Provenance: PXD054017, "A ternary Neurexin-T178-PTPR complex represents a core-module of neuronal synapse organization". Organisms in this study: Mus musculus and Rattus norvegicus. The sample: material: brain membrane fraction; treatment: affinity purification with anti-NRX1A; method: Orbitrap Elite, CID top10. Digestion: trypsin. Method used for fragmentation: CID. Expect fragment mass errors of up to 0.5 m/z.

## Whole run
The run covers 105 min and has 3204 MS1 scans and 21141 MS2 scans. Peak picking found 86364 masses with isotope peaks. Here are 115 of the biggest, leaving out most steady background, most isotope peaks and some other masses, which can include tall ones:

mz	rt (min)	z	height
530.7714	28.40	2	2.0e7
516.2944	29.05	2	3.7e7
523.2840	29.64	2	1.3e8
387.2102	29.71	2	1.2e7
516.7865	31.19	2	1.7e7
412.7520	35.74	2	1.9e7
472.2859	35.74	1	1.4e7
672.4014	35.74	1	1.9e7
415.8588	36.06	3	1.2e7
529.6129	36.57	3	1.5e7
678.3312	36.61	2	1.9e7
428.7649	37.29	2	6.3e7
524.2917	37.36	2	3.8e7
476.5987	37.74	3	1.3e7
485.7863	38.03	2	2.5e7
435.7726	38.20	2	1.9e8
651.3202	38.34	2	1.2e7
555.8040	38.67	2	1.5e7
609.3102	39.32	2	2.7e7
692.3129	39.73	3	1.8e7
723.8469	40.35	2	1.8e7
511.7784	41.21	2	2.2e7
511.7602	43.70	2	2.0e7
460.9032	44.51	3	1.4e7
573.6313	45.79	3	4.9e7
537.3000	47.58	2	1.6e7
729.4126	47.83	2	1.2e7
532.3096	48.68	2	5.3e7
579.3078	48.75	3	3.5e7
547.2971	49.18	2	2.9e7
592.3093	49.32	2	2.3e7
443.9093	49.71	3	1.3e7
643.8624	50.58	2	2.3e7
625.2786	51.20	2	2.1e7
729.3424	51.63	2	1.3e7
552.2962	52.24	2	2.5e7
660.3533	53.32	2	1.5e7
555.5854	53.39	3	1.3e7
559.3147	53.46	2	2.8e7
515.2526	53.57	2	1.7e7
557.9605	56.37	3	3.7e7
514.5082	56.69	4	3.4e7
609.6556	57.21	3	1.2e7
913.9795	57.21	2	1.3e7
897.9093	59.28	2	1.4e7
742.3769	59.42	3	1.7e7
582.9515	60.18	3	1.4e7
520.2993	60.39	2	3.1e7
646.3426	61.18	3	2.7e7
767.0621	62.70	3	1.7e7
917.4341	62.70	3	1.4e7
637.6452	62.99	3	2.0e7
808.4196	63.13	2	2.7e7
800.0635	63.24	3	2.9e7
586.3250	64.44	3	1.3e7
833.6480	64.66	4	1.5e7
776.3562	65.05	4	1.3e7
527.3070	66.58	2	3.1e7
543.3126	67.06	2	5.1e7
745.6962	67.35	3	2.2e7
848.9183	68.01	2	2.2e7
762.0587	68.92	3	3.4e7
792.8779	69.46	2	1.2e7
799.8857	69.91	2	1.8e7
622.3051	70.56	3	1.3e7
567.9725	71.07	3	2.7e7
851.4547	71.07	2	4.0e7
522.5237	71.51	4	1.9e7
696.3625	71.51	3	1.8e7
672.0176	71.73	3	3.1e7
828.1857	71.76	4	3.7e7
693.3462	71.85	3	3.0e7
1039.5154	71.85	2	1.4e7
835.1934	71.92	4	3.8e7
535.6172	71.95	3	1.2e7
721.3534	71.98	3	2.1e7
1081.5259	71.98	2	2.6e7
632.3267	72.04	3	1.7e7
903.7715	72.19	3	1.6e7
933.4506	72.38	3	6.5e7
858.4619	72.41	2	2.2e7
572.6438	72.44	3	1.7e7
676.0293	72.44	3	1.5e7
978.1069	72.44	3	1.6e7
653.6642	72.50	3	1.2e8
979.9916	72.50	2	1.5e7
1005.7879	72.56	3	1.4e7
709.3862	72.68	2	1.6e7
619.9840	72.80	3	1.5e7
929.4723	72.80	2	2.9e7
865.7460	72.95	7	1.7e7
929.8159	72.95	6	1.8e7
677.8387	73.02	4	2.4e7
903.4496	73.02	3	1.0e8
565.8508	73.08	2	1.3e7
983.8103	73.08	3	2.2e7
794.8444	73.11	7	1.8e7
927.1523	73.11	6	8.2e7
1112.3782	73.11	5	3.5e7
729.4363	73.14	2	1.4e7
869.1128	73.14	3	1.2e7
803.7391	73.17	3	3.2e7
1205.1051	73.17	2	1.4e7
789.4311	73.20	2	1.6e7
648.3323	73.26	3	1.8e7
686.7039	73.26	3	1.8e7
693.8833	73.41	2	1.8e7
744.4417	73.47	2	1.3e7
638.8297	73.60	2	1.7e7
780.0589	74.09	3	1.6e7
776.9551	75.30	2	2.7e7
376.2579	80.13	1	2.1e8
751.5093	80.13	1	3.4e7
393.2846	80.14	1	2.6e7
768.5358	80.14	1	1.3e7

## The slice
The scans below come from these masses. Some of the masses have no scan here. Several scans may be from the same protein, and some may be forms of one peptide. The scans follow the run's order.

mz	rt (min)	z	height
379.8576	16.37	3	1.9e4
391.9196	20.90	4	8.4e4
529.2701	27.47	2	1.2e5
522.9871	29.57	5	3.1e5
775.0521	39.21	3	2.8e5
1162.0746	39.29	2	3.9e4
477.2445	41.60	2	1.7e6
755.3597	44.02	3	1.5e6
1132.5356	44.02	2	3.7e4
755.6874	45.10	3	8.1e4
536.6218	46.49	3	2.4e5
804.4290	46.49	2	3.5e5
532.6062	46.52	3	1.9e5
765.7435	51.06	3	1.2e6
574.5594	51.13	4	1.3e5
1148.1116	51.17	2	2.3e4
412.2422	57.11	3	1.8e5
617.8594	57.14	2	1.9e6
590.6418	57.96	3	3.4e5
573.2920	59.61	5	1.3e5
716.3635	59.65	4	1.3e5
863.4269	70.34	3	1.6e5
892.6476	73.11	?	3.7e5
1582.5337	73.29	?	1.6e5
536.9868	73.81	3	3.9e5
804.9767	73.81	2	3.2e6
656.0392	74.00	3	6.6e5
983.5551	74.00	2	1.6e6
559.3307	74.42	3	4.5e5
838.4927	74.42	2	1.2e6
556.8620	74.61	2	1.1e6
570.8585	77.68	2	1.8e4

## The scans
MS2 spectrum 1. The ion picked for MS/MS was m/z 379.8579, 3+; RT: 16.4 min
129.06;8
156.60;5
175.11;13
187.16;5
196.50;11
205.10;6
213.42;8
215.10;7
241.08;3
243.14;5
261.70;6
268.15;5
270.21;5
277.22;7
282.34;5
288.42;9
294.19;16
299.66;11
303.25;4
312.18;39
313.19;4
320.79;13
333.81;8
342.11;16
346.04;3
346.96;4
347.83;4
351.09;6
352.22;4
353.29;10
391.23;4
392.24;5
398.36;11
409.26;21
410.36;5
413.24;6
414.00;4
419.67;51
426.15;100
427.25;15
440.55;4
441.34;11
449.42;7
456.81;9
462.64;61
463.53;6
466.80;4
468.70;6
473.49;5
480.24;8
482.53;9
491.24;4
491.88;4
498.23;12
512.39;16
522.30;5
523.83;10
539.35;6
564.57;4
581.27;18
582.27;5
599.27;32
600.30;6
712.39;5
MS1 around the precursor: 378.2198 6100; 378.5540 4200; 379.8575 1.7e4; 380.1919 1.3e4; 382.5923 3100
Possible sequences: {"[Gln->pyro-Glu]-QEKETLNHR": "99%"}
Source protein: Unconventional myosin-Va (Myo5a, Q99104)
Assigned peaks: y1 at 175.11, b2 at 241.08, y4^2 at 270.21, y2-H2O at 294.19, y2 at 312.18, y5^2 at 320.79, y3-NH3 at 409.26, y3-NH3 iso1 at 410.36, y3 at 426.15, y3 iso1 at 427.25, y7^2 at 449.42, b4-H2O at 480.24, b8^2 at 482.53, b4 at 498.23, y4 at 539.35, b5-H2O at 581.27, b5 at 599.27, b5 iso1 at 600.30, b6 at 712.39

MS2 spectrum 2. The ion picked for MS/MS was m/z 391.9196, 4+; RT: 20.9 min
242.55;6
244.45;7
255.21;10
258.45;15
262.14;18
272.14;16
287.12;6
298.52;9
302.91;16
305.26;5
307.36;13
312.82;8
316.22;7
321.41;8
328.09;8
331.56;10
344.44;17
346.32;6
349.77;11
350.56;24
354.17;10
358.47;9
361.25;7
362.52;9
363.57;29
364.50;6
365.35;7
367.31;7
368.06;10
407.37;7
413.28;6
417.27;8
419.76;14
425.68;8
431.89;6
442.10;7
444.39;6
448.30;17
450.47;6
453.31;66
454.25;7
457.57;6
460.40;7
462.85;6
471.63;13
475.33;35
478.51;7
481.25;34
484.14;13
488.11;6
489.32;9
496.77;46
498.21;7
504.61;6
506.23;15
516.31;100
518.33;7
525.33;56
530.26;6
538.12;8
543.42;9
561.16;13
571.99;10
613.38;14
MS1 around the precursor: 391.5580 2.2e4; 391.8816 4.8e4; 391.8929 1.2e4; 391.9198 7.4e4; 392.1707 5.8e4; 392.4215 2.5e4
Possible sequences: {"QEEEPQDDTASTSK": "60%", "anything else": "40%"}
Source protein: Nucleolar RNA helicase 2 (Ddx21, Q9JIK5), if the peptide is right
Assigned peaks: b4 at 516.31, y10^2 at 525.33, b5 at 613.38

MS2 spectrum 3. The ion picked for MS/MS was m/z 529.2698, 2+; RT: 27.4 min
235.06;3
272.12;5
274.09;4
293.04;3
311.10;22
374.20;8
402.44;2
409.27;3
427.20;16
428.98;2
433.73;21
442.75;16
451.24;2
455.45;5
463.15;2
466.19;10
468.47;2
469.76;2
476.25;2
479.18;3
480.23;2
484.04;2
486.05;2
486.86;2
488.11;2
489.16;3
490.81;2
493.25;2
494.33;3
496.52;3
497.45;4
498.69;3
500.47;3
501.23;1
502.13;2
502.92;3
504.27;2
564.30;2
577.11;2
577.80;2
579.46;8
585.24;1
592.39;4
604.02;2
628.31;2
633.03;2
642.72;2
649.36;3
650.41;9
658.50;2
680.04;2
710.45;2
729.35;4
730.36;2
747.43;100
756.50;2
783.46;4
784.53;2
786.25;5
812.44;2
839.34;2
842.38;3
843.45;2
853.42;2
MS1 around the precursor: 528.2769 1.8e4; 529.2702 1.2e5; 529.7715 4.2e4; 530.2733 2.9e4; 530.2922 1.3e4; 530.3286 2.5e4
Possible sequences: {"[Acetyl]-MHPALGHPR": "99%"}
Source protein: Transmembrane protein 121B (Tmem121b, Q99MX7)
Assigned peaks: y2 at 272.12, b2-H2O at 293.04, b2 at 311.10, y7^2 at 374.20, y3 at 409.27, y8^2 at 442.75, y4 at 466.19, b4 at 479.18, y5 at 579.46, b5 at 592.39, b6 at 649.36, y6 at 650.41, y7 at 747.43

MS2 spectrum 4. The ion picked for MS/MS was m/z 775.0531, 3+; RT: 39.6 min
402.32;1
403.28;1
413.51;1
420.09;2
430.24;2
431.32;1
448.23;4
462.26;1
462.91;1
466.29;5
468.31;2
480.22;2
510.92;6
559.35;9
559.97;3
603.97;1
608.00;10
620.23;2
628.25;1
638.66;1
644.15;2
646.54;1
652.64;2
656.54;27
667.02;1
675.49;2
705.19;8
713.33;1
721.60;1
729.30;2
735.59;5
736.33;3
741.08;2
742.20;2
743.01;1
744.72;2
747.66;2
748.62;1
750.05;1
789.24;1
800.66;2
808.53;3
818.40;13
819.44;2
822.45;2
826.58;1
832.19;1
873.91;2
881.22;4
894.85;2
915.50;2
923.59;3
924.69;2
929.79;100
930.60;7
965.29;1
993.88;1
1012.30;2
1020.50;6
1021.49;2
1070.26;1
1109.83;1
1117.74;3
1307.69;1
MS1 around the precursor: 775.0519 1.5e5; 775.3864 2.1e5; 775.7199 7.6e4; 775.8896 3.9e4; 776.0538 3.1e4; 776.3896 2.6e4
Possible sequences: {"SSYGAPPSAPPPPPPPPPQGGSQR": "99%"}
Source protein: Transmembrane protein 121B (Tmem121b, Q99MX7)
Assigned peaks: b5-H2O at 448.23, b5 at 466.29, y10^2 at 510.92, y11^2 at 559.35, y12^2 at 608.00, b14^2 at 652.64, y13^2 at 656.54, y14^2 at 705.19, b8 at 747.66, b8 iso1 at 748.62, y8-H2O at 808.53, b9 at 818.40, b9 iso1 at 819.44, y18^2 at 881.22, y9 at 923.59, y19^2 at 929.79, y10 at 1020.50, y10 iso1 at 1021.49, y11 at 1117.74

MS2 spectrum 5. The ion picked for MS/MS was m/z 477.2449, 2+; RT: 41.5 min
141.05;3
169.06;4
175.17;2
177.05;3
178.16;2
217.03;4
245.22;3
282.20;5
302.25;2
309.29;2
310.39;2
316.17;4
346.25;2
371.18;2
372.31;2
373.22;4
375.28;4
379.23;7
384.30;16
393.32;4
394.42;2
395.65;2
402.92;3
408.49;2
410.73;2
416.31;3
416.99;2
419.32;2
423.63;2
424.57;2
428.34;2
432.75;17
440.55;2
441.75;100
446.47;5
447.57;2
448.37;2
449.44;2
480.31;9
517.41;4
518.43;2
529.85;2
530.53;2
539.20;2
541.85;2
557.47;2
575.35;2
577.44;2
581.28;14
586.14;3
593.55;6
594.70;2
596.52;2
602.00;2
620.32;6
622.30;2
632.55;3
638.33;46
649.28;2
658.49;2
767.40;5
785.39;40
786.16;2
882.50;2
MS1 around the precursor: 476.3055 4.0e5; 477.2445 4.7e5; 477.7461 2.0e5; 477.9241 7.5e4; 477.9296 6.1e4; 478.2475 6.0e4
Possible sequences: {"APFGTTGFR": "99%"}
Source protein: Transmembrane protein 121B (Tmem121b, Q99MX7)
Assigned peaks: a2 at 141.05, b2 at 169.06, y1 at 175.17, b3 at 316.17, b4 at 373.22, y3 at 379.23, y7-H2O^2 at 384.30, y7^2 at 393.32, y8-H2O^2 at 432.75, y8^2 at 441.75, y4 at 480.31, y5 at 581.28, y6-H2O at 620.32, y6 at 638.33, y7-H2O at 767.40, y7 at 785.39

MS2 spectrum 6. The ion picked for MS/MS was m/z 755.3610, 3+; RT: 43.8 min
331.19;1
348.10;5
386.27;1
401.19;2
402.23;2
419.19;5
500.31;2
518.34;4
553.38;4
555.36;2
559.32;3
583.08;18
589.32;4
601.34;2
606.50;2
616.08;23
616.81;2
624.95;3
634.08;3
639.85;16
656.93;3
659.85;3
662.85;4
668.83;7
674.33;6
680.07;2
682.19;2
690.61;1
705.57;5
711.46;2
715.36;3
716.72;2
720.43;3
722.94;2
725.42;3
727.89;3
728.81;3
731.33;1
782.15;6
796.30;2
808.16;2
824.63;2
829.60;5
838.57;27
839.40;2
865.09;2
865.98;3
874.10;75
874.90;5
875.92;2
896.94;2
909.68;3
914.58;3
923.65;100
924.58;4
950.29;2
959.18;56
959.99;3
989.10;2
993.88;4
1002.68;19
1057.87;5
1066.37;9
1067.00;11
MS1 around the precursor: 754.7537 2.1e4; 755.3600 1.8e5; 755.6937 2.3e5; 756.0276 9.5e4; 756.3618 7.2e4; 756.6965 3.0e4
Possible sequences: {"GHLENEGGPHGYVNTLAVASQN": "99%"}
Source protein: Transmembrane protein 121B (Tmem121b, Q99MX7)
Assigned peaks: y3 at 348.10, y5 at 518.34, b17^3 at 583.08, y6 at 589.32, b18^3 or b12-H2O^2 at 616.08, b12^2 at 624.95, b19^3 at 639.85, b13^2 at 674.33, b16^2 at 838.57, b17^2 at 874.10, b18^2 at 923.65, b19^2 at 959.18, b20^2 at 1002.68, b21^2 at 1067.00

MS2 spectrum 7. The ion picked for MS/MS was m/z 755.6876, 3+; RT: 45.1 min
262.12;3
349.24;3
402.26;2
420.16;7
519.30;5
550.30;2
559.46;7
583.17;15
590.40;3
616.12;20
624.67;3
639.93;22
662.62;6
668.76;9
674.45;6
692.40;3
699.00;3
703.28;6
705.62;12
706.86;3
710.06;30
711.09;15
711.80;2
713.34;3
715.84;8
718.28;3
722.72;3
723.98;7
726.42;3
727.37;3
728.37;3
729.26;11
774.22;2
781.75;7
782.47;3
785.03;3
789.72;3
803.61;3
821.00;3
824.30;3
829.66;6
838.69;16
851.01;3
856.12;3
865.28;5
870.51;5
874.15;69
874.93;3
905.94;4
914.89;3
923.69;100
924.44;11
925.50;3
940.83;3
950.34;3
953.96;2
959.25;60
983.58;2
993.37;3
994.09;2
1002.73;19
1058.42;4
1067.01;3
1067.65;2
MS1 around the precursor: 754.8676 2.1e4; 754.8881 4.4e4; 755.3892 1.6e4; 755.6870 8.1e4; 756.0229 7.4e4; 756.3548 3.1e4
Against scan 6, the neutral mass is about 0.98 Da heavier. The peaks in common include scan 6's b16^2, b17^2, b17^3, b18^2, b19^2, b19^3, b20^2 and b21^2.
Possible sequences: {"GHLENEGGPHGYVNTLAVASQ[Deamidated]N": "60%", "GHLENEGGPHGYVNTLAVASQN[Deamidated]": "30%"}
Source protein: Transmembrane protein 121B (Tmem121b, Q99MX7)
Assigned peaks (best match): y2 at 262.12, y3 at 349.24, y4 at 420.16, y5 at 519.30, b17^3 at 583.17, y6 at 590.40, b19^3 at 639.93, b20^3 at 668.76, b13^2 at 674.45, y7 at 703.28, b16^2 at 838.69, b17^2 at 874.15, b18^2 at 923.69, b19^2 at 959.25, b20^2 at 1002.73, b21^2 at 1067.01

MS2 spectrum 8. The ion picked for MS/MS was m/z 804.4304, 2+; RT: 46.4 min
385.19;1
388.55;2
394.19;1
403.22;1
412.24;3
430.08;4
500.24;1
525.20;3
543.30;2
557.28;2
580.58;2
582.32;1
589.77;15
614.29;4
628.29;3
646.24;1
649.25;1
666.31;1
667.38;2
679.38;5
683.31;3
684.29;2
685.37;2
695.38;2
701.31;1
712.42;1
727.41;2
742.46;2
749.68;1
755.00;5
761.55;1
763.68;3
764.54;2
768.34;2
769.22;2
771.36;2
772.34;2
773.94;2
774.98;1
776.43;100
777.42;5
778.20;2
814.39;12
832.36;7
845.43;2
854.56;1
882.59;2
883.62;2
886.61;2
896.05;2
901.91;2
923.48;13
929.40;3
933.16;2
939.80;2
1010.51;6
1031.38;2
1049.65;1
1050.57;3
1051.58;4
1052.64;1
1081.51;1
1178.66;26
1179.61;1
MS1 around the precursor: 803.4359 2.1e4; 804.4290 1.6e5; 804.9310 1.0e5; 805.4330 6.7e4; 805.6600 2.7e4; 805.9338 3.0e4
Possible sequences: {"ALSSAPASFPPPPAAAR": "99%"}
Source protein: Transmembrane protein 121B (Tmem121b, Q99MX7)
Assigned peaks: b5-H2O at 412.24, b5 at 430.08, y12^2 at 589.77, y7 at 679.38, y8 at 776.43, y8 iso1 at 777.42, b9-H2O at 814.39, b9 at 832.36, y9 at 923.48, b10 at 929.40, y10 at 1010.51, y12 at 1178.66, y12 iso1 at 1179.61

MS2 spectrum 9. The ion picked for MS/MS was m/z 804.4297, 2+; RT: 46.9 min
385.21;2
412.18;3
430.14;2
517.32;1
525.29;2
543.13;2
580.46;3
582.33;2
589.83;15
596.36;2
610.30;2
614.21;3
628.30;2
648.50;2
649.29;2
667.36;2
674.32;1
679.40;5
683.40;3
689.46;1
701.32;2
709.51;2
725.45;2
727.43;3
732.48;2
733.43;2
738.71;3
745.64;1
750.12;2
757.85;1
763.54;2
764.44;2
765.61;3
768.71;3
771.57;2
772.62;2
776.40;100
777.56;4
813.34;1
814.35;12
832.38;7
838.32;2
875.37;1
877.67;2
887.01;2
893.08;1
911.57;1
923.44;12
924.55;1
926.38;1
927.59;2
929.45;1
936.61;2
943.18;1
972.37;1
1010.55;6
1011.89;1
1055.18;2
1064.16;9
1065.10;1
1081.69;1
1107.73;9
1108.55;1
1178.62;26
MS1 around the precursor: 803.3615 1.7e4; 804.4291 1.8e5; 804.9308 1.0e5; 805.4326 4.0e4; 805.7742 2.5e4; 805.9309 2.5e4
Same precursor as scan 8. Recurring here: scan 8's b5, b9, y7, y8, y9, y10, y12 and y12^2.
Possible sequences: {"ALSSAPASFPPPPAAAR": "99%"}
Source protein: Transmembrane protein 121B (Tmem121b, Q99MX7)
Assigned peaks: b5-H2O at 412.18, b5 at 430.14, y6 at 582.33, y12^2 at 589.83, y7 at 679.40, y8 at 776.40, y8 iso1 at 777.56, b9-H2O at 814.35, b9 at 832.38, y9 at 923.44, y9 iso1 at 924.55, y10 at 1010.55, y12 at 1178.62

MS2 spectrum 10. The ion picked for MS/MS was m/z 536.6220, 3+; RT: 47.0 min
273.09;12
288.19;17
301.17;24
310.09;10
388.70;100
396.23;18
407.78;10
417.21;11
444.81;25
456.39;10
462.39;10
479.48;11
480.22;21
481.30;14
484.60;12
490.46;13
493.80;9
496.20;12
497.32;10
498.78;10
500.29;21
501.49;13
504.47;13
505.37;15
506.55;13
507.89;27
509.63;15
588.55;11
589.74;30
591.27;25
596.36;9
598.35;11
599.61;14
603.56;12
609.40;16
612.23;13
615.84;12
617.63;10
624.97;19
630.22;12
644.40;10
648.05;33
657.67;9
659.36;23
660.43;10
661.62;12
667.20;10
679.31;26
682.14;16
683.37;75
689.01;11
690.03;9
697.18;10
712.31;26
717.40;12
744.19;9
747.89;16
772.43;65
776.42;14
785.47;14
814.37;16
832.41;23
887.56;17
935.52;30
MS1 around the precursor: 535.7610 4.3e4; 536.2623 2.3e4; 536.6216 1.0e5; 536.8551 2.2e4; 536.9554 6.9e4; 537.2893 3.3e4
Same neutral mass as scan 9, at another charge and at about the same time. Shared peaks include scan 9's b9, y7, y8 and y12^2.
Possible sequences: {"ALSSAPASFPPPPAAAR": "99%"}
Source protein: Transmembrane protein 121B (Tmem121b, Q99MX7)
Assigned peaks: y8^2 at 388.70, y9^2 at 462.39, y12^2 at 589.74, b7 at 598.35, y7 at 679.31, b15^2 at 682.14, y15^2 at 712.31, b16^2 at 717.40, y8 at 776.42, b9 at 832.41

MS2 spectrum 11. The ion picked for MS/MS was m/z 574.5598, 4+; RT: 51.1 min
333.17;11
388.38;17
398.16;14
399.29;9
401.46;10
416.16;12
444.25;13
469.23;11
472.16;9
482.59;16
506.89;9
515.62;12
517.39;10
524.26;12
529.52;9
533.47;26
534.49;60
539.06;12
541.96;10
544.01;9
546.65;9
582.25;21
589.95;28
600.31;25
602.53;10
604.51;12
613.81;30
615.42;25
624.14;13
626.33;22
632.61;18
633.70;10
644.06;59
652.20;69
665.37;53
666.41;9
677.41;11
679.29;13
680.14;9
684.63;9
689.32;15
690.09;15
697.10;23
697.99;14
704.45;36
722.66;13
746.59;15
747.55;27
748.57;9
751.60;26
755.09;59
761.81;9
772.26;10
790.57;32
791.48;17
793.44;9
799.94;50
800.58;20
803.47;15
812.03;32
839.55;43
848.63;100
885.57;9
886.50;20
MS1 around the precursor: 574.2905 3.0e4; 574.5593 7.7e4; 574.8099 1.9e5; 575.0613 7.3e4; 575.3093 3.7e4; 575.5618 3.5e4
Possible sequences: {"AISEAGAPPGSAGPLLLQPQQHR": "99%"}
Source protein: Transmembrane protein 121B (Tmem121b, Q99MX7)
Assigned peaks: b5 at 472.16, b14^2 or b7-H2O at 582.25, b7 at 600.31, y11^2 at 644.06, y5 at 665.37, y5 iso1 at 666.41, y12^2 or b8-H2O at 679.29, y21^3 at 704.45, y14^2 at 751.60, y6 at 793.44, y15^2 at 799.94, y16^2 at 848.63

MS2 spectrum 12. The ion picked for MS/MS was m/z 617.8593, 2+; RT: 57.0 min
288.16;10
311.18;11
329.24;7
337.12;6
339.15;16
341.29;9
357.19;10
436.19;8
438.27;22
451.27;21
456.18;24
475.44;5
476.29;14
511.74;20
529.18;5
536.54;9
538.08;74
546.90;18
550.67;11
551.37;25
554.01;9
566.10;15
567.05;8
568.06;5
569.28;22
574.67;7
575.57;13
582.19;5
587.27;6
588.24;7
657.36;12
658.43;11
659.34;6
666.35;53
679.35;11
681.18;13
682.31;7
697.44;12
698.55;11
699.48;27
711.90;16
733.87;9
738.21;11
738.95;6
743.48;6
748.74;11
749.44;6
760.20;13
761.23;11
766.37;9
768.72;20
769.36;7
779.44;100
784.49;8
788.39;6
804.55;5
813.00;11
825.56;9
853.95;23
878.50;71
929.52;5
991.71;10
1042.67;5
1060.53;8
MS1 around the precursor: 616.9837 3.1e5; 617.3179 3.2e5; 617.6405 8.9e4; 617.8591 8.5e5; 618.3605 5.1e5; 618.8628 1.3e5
Possible sequences: {"AATIVIQSYLR": "50%", "AATIVLQSYLR": "50%"}
Source protein: Unconventional myosin-Va (Myo5a, Q99104)
Assigned peaks (best match): y2 at 288.16, a4 at 329.24, b4-H2O at 339.15, b4 at 357.19, b5-H2O at 438.27, y3 at 451.27, b5 at 456.18, y9-H2O^2 or y4 at 538.08, y9^2 at 546.90, b6-H2O at 551.37, b6 at 569.28, y5 at 666.35, b7-H2O at 679.35, b7 at 697.44, b8-H2O at 766.37, y6 at 779.44, b8 at 784.49, y7 at 878.50, b9-H2O at 929.52, y8 at 991.71, b10-H2O at 1042.67, b10 at 1060.53

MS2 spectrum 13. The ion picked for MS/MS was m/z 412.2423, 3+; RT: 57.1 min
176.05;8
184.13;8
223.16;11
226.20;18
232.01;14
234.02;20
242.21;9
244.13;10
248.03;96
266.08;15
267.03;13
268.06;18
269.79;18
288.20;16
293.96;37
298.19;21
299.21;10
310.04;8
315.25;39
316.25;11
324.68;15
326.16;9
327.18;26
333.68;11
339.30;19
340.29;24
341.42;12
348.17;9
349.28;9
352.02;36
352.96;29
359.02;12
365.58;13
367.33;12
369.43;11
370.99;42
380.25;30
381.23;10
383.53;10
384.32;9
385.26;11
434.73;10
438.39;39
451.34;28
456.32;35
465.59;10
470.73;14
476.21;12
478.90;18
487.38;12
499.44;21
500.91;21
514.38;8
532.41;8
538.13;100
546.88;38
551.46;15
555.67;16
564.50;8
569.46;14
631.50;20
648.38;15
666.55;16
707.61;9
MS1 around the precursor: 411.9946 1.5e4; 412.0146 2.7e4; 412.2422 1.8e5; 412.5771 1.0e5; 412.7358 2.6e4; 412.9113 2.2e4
Possible sequences: {"AATIVIQSYLR": "50%", "AATIVLQSYLR": "50%"}
Source protein: Unconventional myosin-Va (Myo5a, Q99104)
Assigned peaks (best match): b3-H2O or y3^2 at 226.20, b3 at 244.13, y2 at 288.20, y5^2 at 333.68, b7^2 at 349.28, y3 at 451.34, b5 at 456.32, y4 at 538.13, y9^2 at 546.88, b6 at 569.46

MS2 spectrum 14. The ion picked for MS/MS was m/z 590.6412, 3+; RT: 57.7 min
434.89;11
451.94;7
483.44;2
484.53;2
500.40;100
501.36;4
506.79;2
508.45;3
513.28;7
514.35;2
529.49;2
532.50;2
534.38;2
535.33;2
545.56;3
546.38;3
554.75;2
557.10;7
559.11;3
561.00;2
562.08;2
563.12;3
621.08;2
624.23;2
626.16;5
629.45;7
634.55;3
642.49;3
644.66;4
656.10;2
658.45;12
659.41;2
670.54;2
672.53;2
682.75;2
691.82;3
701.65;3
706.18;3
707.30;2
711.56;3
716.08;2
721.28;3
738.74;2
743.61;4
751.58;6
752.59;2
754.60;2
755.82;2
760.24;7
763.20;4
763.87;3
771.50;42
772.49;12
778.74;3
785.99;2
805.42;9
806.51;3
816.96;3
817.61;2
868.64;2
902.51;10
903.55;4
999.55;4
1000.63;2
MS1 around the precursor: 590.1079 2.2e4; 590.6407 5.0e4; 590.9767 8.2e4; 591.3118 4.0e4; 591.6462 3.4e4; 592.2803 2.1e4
Possible sequences: {"APQVYVLPPPAEEMTK": "80%", "[Acetyl]-LHLLDHMPEDRPVR": "15%"}
Source protein: Ig-like domain-containing protein (Q9D8L4), if the peptide is right
Assigned peaks (best match): b8^2 at 434.89, y9^2 at 500.40, b6 at 658.45, b6 iso1 at 659.41, b7 at 771.50, b7 iso1 at 772.49, y7 at 805.42, y7 iso1 at 806.51, b8 at 868.64, y8 at 902.51, y8 iso1 at 903.55, y9 at 999.55, y9 iso1 at 1000.63

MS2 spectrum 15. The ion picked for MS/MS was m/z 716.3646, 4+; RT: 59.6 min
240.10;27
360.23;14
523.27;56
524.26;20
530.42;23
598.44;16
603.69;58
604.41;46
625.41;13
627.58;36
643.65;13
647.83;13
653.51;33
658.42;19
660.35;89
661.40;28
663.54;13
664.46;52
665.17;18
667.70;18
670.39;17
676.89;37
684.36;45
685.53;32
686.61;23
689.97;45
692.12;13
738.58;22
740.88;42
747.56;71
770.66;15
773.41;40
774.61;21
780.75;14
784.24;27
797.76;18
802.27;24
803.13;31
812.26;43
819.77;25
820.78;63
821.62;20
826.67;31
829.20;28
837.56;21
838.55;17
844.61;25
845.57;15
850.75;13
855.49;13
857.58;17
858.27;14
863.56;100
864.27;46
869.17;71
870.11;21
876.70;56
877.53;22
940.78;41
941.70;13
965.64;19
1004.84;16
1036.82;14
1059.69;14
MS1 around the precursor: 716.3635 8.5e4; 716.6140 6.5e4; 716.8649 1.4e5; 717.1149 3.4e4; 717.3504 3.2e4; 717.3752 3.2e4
Possible sequences: {"EKQQELVQKEESTVFSQAIHYANR": "99%"}
Source protein: Myotubularin-related protein 5 (Sbf1, Q6ZPE2)
Assigned peaks: b2-H2O at 240.10, y3 at 360.23, y4 at 523.27, y4 iso1 at 524.26, y9^2 at 530.42, y16^3 at 627.58, y11^2 at 653.51, y5 at 660.35, y5 iso1 at 661.40, y19^3 at 740.88, y13^2 at 747.56, y6 at 773.41, y6 iso1 at 774.61, y14^2 at 812.26, y21^3 at 826.67, b14^2 at 829.20, y7 at 844.61, y7 iso1 at 845.57, b7 at 855.49, y22^3 at 869.17, y15^2 at 876.70, y16^2 at 940.78, y17^2 at 1004.84, y9 at 1059.69

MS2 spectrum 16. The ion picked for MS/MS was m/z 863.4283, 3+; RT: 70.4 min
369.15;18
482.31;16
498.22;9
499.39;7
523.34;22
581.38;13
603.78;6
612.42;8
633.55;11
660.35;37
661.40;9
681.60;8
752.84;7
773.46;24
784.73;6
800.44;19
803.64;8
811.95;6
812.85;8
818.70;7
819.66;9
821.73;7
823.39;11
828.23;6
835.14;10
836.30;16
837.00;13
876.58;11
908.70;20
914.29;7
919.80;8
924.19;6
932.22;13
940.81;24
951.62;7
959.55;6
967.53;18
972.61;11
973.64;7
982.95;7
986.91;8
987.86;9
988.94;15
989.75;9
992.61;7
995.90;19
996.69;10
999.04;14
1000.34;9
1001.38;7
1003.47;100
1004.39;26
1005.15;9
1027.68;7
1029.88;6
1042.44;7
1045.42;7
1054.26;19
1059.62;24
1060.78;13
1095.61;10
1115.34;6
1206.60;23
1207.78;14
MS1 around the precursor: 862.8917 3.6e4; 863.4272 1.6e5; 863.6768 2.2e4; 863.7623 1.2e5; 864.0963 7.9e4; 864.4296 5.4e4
Compared with scan 15, the neutral mass is about 274.17 Da lighter. The peaks in common include scan 15's y4, y5, y6, y9, y14^2, y15^2 and y16^2. Moved by the same mass: that scan's b7 to 581.38 (b5 here).
Possible sequences: {"[Gln->pyro-Glu]-QQELVQKEESTVFSQAIHYANR": "99%"}
Source protein: Myotubularin-related protein 5 (Sbf1, Q6ZPE2)
Assigned peaks: b3 at 369.15, b4 at 482.31, y4 at 523.34, b5 at 581.38, y10^2 at 603.78, b11-H2O^2 at 633.55, y5 at 660.35, y5 iso1 at 661.40, y6 at 773.46, y14^2 at 811.95, y15^2 at 876.58, b16^2 at 908.70, y16^2 at 940.81, y8 at 972.61, y8 iso1 at 973.64, y18^2 at 1054.26, y9 at 1059.62, y9 iso1 at 1060.78, b9 at 1095.61, b19^2 at 1115.34, y10 at 1206.60

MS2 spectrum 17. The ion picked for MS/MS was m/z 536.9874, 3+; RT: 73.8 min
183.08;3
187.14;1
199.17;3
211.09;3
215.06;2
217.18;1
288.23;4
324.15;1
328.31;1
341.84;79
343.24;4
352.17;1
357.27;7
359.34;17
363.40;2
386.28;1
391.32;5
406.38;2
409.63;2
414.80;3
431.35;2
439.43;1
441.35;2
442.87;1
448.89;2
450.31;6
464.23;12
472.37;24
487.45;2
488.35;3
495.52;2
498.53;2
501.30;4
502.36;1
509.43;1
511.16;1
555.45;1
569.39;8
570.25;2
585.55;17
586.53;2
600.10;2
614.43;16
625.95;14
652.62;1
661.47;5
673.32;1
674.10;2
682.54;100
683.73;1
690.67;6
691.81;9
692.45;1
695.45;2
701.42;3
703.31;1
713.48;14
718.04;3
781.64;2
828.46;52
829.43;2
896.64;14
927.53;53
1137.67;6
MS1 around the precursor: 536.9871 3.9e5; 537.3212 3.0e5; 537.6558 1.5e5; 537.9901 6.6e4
Possible sequences: {"LLGGC[Carbamidomethyl]LVDVPLLALR": "99%"}
Source protein: Transmembrane protein 121B (Tmem121b, Q99MX7)
Assigned peaks: a2 at 199.17, y2 at 288.23, y6^2 at 341.84, b7^2 at 357.27, y3 at 359.34, y7^2 at 391.32, b8^2 at 414.80, b9^2 at 464.23, y4 at 472.37, y9^2 at 498.53, b5 at 501.30, b5 iso1 at 502.36, b11^2 at 569.39, y5 at 585.55, y5 iso1 at 586.53, b6 at 614.43, b12^2 or y11-H2O^2 at 625.95, b13^2 at 661.47, y6 at 682.54, y6 iso1 at 683.73, y13^2 at 691.81, b7 at 713.48, b14^2 at 718.04, y7 at 781.64, b8 at 828.46, b8 iso1 at 829.43, y8 at 896.64, b9 at 927.53, b11 at 1137.67

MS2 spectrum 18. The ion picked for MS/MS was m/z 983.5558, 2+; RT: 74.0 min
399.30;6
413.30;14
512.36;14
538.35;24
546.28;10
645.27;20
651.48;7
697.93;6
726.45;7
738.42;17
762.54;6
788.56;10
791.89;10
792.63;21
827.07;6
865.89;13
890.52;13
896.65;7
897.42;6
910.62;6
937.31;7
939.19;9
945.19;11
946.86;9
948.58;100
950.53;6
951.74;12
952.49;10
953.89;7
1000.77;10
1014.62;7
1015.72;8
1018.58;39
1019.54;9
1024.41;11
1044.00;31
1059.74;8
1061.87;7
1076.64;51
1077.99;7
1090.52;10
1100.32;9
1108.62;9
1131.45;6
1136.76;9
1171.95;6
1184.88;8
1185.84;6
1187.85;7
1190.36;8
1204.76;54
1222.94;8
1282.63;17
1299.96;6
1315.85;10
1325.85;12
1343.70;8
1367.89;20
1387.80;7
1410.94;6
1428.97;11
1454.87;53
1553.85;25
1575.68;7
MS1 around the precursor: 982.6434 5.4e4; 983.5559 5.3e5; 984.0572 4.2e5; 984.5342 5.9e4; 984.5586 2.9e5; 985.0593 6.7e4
Possible sequences: {"SLLVVSYQQPLSIFMLK": "99%"}
Source protein: Transmembrane protein 121B (Tmem121b, Q99MX7)
Assigned peaks: b4 at 413.30, b5 at 512.36, y4 at 538.35, y5 at 651.48, y6 at 738.42, b7 at 762.54, y14^2 at 827.07, b8 at 890.52, y8 at 948.58, b9 at 1018.58, b9 iso1 at 1019.54, y9 at 1076.64, y10 at 1204.76, b12 at 1315.85, y11 at 1367.89, b13-H2O at 1410.94, b13 at 1428.97, y12 at 1454.87, y13 at 1553.85

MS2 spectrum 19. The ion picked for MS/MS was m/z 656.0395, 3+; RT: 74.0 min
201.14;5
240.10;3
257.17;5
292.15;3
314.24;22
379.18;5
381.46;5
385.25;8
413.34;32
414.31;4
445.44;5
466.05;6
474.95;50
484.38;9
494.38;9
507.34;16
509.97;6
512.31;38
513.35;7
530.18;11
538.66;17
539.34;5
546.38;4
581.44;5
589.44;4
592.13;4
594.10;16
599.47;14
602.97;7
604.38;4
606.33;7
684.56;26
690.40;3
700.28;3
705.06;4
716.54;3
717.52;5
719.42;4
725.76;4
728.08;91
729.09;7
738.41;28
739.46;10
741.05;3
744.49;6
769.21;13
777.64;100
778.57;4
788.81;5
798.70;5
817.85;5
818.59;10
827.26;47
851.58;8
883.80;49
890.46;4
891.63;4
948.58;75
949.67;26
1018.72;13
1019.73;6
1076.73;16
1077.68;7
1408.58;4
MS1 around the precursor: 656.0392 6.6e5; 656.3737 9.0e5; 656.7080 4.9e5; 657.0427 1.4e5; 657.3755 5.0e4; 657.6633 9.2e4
The same neutral mass as scan 18, in a different charge state and at about the same time. Shared peaks include that scan's b4, b5, b8, b9, y6, y8, y9 and y14^2.
Possible sequences: {"SLLVVSYQQPLSIFMLK": "99%"}
Source protein: Transmembrane protein 121B (Tmem121b, Q99MX7)
Assigned peaks: b2 at 201.14, b3 at 314.24, b4 at 413.34, b4 iso1 at 414.31, y8^2 at 474.95, a5 at 484.38, b5-H2O at 494.38, b9^2 at 509.97, b5 at 512.31, b5 iso1 at 513.35, y9-H2O^2 or y9-NH3^2 at 530.18, y9^2 at 538.66, b6-H2O at 581.44, y10-H2O^2 at 594.10, b6 at 599.47, y10^2 at 602.97, y11^2 at 684.56, y12^2 at 728.08, y6 at 738.41, y6 iso1 at 739.46, b7-H2O at 744.49, y13^2 at 777.64, y14^2 at 827.26, y7 at 851.58, y15^2 at 883.80, b8 at 890.46, y8 at 948.58, y8 iso1 at 949.67, b9 at 1018.72, b9 iso1 at 1019.73, y9 at 1076.73, y9 iso1 at 1077.68

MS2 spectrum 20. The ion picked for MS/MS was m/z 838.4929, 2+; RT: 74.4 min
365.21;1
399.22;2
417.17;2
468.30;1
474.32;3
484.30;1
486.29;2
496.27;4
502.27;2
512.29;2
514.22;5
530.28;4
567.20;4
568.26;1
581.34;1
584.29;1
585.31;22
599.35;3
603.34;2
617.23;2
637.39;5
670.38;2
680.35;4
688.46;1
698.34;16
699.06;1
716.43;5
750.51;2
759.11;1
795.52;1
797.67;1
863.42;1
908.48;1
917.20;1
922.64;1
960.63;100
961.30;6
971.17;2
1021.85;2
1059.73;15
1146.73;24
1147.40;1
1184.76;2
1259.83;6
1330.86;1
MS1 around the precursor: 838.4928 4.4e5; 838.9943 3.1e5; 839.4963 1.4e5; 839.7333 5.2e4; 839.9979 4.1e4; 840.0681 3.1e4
Possible sequences: {"LTMALSVPLLYSLVR": "99%"}
Source protein: Transmembrane protein 121B (Tmem121b, Q99MX7)
Assigned peaks: b4 at 417.17, y4 at 474.32, b5-H2O at 512.29, b5 at 530.28, b6-H2O at 599.35, y5 at 637.39, b7-H2O at 698.34, b7 at 716.43, y6 at 750.51, y8 at 960.63, y9 at 1059.73, y10 at 1146.73, y11 at 1259.83

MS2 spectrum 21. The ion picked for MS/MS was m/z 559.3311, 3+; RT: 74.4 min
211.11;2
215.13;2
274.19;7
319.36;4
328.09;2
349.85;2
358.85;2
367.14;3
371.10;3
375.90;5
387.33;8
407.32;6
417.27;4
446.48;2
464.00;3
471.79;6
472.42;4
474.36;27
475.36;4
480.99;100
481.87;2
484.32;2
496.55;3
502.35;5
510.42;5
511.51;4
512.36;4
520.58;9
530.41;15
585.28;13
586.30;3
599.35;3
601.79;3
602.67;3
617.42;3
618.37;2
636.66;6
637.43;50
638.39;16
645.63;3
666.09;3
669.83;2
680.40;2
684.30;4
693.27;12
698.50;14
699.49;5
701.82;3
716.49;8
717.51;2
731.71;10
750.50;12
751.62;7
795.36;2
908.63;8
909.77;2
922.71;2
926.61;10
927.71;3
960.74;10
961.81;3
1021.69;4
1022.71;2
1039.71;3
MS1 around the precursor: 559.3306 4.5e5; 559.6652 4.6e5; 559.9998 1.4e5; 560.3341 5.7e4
The same neutral mass as scan 20, in a different charge state and at about the same time. The peaks in common include that scan's b4, b7, y4, y5, y6 and y8.
Possible sequences: {"LTMALSVPLLYSLVR": "99%"}
Source protein: Transmembrane protein 121B (Tmem121b, Q99MX7)
Assigned peaks: b2 at 215.13, y2 at 274.19, y3 at 387.33, b8^2 at 407.32, b4 at 417.27, b9^2 at 464.00, y4 at 474.36, y4 iso1 at 475.36, y8^2 at 480.99, a5 at 502.35, b10^2 at 520.58, b5 or y9^2 at 530.41, b6-H2O at 599.35, b6 at 617.42, y5 at 637.43, y5 iso1 at 638.39, y12^2 at 666.09, b7-H2O at 698.50, b7-H2O iso1 at 699.49, b7 at 716.49, b7 iso1 at 717.51, y13^2 at 731.71, y6 at 750.50, b9-H2O at 908.63, b9-H2O iso1 at 909.77, b9 at 926.61, b9 iso1 at 927.71, y8 at 960.74, y8 iso1 at 961.81, b10-H2O at 1021.69, b10-H2O iso1 at 1022.71, b10 at 1039.71

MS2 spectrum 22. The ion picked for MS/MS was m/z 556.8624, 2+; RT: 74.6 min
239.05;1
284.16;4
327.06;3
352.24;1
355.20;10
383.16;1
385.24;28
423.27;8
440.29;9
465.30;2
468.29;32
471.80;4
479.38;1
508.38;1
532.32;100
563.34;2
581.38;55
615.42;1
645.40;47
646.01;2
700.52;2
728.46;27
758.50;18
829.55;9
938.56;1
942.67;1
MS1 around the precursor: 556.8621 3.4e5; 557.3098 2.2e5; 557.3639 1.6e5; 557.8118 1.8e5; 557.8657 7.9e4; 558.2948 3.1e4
Possible sequences: {"GLLALLFPLR": "99%"}
Source protein: Myotubularin-related protein 5 (Sbf1, Q6ZPE2)
Assigned peaks: b3 at 284.16, b4 at 355.20, y3 at 385.24, a5 at 440.29, b5 at 468.29, y8^2 at 471.80, y4 at 532.32, b6-H2O at 563.34, b6 at 581.38, y5 at 645.40, a7 at 700.52, b7 at 728.46, y6 at 758.50, y7 at 829.55, b9 at 938.56

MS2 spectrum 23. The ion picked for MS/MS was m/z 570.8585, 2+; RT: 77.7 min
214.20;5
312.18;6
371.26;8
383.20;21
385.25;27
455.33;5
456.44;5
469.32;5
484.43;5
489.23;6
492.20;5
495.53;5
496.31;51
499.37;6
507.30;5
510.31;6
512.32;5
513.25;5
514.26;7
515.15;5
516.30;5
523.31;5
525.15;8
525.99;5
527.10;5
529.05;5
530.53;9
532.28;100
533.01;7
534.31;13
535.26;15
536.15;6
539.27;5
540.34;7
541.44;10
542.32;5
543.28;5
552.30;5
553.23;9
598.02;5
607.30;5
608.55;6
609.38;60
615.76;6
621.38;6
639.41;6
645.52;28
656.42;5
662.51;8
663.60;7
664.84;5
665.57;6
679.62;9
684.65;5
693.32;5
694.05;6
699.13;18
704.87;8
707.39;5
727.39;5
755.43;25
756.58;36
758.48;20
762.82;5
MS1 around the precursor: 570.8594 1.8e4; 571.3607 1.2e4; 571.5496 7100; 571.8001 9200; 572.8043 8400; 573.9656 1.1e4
Against scan 22, this peptide measures about 27.99 Da heavier. The peaks in common include that scan's y3, y4, y5 and y6. Shifted by that mass: scan 22's b3 to 312.18, b4 to 383.20, b5 to 496.31, b6 to 609.38, b7 to 756.58.
Possible sequences: {"[Formyl]-GLLALLFPLR": "90%"}
Source protein: Myotubularin-related protein 5 (Sbf1, Q6ZPE2)
Assigned peaks: b3 at 312.18, b4 at 383.20, y3 at 385.25, b5 at 496.31, y4-H2O at 514.26, y4 at 532.28, b6 at 609.38, y5 at 645.52, b7 at 756.58, y6 at 758.48

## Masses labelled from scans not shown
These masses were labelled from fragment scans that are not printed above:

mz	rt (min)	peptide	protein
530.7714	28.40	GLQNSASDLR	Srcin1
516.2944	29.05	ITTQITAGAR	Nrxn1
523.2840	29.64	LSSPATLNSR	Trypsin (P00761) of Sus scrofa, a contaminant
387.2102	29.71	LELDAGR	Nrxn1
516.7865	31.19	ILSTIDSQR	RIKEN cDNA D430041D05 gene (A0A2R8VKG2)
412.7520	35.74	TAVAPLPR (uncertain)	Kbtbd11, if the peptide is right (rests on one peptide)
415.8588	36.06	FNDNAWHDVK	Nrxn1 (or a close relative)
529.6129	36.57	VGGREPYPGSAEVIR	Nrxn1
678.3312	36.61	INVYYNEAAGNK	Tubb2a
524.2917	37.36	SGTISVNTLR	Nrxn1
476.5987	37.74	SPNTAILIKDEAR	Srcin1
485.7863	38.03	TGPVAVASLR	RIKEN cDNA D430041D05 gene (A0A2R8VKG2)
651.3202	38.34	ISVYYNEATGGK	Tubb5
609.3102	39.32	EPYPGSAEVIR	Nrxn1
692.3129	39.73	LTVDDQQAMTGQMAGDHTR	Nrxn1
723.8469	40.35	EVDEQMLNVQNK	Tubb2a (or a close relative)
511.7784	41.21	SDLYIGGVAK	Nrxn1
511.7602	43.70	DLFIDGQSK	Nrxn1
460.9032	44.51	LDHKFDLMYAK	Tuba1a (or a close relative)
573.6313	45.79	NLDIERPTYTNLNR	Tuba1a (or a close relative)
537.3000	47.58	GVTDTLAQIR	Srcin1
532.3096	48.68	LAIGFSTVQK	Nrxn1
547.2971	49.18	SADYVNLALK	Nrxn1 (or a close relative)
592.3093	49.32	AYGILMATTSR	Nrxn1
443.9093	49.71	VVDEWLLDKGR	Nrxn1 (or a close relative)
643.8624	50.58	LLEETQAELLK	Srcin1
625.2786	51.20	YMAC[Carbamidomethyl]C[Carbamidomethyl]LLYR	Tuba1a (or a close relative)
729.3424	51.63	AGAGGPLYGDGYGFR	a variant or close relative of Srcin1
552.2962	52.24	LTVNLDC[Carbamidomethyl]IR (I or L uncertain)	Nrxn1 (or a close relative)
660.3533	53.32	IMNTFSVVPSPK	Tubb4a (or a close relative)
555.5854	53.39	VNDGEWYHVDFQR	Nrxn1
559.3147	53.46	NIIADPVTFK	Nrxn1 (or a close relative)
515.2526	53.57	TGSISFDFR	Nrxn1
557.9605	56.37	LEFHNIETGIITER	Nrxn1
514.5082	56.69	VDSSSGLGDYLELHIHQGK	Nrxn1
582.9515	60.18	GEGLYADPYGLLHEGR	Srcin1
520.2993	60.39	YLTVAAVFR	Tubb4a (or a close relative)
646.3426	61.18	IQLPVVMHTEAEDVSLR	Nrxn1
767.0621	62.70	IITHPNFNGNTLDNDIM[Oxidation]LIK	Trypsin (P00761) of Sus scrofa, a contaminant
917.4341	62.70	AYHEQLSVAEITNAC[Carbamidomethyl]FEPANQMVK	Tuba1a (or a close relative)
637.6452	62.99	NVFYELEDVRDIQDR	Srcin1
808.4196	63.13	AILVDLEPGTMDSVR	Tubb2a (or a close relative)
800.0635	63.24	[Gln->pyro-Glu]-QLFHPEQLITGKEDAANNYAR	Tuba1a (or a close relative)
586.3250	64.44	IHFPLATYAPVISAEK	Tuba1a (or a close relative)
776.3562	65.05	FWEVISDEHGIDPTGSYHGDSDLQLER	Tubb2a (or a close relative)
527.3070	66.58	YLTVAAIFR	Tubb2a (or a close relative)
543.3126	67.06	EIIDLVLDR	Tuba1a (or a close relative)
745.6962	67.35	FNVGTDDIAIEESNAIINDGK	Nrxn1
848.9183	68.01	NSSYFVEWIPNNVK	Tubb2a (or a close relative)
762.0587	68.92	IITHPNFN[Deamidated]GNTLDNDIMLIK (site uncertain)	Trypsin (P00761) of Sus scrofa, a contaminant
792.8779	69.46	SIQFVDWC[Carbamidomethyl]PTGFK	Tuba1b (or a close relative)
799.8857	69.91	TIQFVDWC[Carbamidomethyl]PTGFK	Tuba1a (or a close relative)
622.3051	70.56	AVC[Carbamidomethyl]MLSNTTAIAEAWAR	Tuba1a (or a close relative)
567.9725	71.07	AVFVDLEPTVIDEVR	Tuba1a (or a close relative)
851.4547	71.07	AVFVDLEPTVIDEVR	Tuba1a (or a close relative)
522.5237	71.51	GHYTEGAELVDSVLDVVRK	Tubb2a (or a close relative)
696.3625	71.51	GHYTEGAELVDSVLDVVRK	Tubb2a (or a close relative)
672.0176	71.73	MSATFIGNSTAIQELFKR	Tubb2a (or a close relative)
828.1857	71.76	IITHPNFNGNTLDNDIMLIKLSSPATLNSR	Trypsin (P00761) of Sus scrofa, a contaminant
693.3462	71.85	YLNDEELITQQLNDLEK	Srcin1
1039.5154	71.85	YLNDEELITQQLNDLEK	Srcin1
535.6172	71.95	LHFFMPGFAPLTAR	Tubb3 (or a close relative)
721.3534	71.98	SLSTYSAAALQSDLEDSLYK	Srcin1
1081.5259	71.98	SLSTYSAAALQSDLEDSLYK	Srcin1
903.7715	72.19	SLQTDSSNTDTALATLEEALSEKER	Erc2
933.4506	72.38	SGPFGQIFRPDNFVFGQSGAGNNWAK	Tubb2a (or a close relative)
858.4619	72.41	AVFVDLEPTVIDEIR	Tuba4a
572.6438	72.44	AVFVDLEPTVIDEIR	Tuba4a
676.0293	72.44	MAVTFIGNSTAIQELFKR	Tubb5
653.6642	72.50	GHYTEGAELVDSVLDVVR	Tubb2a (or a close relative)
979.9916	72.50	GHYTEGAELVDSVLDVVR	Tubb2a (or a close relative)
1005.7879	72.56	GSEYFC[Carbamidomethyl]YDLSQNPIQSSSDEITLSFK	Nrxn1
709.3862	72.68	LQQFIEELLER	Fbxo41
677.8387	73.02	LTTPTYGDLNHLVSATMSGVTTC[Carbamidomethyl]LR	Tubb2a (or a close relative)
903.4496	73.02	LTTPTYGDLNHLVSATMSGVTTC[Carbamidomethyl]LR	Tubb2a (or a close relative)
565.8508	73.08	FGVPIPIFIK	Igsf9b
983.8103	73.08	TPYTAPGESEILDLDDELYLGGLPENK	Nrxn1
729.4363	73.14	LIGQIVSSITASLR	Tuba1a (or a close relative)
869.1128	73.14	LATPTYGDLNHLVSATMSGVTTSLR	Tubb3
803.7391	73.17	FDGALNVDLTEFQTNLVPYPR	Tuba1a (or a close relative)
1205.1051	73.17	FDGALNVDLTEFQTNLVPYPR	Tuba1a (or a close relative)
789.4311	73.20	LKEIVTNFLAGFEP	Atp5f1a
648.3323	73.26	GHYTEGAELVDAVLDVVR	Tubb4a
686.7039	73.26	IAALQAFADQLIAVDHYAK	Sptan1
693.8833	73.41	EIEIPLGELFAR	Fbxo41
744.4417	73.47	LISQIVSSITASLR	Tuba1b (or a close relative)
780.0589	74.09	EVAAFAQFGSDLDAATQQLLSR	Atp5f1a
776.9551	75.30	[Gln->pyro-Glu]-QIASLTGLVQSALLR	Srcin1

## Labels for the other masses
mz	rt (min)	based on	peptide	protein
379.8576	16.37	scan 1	[Gln->pyro-Glu]-QEKETLNHR	Myo5a
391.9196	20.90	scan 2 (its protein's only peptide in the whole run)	QEEEPQDDTASTSK (uncertain)	Ddx21, if the peptide is right (rests on one peptide)
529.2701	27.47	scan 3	[Acetyl]-MHPALGHPR	Tmem121b
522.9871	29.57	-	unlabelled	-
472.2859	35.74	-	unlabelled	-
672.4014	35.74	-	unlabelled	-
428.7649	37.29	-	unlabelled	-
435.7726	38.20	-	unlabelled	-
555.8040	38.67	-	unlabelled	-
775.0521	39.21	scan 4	SSYGAPPSAPPPPPPPPPQGGSQR	Tmem121b
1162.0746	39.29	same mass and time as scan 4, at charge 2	SSYGAPPSAPPPPPPPPPQGGSQR	Tmem121b
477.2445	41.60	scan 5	APFGTTGFR	Tmem121b
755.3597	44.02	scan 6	GHLENEGGPHGYVNTLAVASQN	Tmem121b
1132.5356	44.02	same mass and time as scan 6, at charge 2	GHLENEGGPHGYVNTLAVASQN	Tmem121b
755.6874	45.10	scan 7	GHLENEGGPHGYVNTLAVASQ[Deamidated]N (site uncertain)	Tmem121b
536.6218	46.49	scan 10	ALSSAPASFPPPPAAAR	Tmem121b
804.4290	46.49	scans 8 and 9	ALSSAPASFPPPPAAAR	Tmem121b
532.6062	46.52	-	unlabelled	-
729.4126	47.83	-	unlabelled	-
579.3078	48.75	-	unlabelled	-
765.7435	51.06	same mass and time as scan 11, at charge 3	AISEAGAPPGSAGPLLLQPQQHR	Tmem121b
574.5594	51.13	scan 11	AISEAGAPPGSAGPLLLQPQQHR	Tmem121b
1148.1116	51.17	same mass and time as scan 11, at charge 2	AISEAGAPPGSAGPLLLQPQQHR	Tmem121b
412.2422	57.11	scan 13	AATIVIQSYLR (I or L uncertain)	Myo5a
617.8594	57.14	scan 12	AATIVIQSYLR (I or L uncertain)	Myo5a
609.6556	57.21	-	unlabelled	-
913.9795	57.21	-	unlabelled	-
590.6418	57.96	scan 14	APQVYVLPPPAEEMTK (uncertain)	Ig-like domain-containing protein (Q9D8L4), if the peptide is right
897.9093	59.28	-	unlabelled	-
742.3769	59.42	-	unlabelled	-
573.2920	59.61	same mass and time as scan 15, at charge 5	EKQQELVQKEESTVFSQAIHYANR	Sbf1
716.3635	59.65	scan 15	EKQQELVQKEESTVFSQAIHYANR	Sbf1
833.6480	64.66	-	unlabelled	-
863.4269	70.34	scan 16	[Gln->pyro-Glu]-QQELVQKEESTVFSQAIHYANR	Sbf1
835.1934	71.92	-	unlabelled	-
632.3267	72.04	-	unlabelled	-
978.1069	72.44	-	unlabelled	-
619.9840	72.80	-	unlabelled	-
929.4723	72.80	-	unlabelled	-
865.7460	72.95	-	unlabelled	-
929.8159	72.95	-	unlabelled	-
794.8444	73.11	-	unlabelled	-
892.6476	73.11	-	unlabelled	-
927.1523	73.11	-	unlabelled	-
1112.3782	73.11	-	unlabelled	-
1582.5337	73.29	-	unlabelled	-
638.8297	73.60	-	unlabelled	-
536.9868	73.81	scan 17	LLGGC[Carbamidomethyl]LVDVPLLALR	Tmem121b
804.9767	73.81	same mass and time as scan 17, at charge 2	LLGGC[Carbamidomethyl]LVDVPLLALR	Tmem121b
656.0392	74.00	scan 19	SLLVVSYQQPLSIFMLK	Tmem121b
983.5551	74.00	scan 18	SLLVVSYQQPLSIFMLK	Tmem121b
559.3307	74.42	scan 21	LTMALSVPLLYSLVR	Tmem121b
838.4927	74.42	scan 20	LTMALSVPLLYSLVR	Tmem121b
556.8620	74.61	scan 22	GLLALLFPLR	Sbf1
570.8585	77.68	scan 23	[Formyl]-GLLALLFPLR	Sbf1
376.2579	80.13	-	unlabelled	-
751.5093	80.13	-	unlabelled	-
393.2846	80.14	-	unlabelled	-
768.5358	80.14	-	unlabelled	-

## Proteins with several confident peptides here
- Scans 1, 12 and 13: 2 peptides of Unconventional myosin-Va (Myo5a, Q99104). These scans cover residues 839-849 and 1036-1044 of its 1853 residues.
- Scans 3, 4, 5, 6, 7, 8, 9, 10, 11, 17, 18, 19, 20 and 21: 9 peptides of Transmembrane protein 121B (Tmem121b, Q99MX7). These scans cover residues 1-26, 341-387, 466-497 and 527-572 of its 572 residues.
- Scans 15, 16, 22 and 23: 3 peptides of Myotubularin-related protein 5 (Sbf1, Q6ZPE2). These scans cover residues 252-261 and 740-763 of its 1867 residues.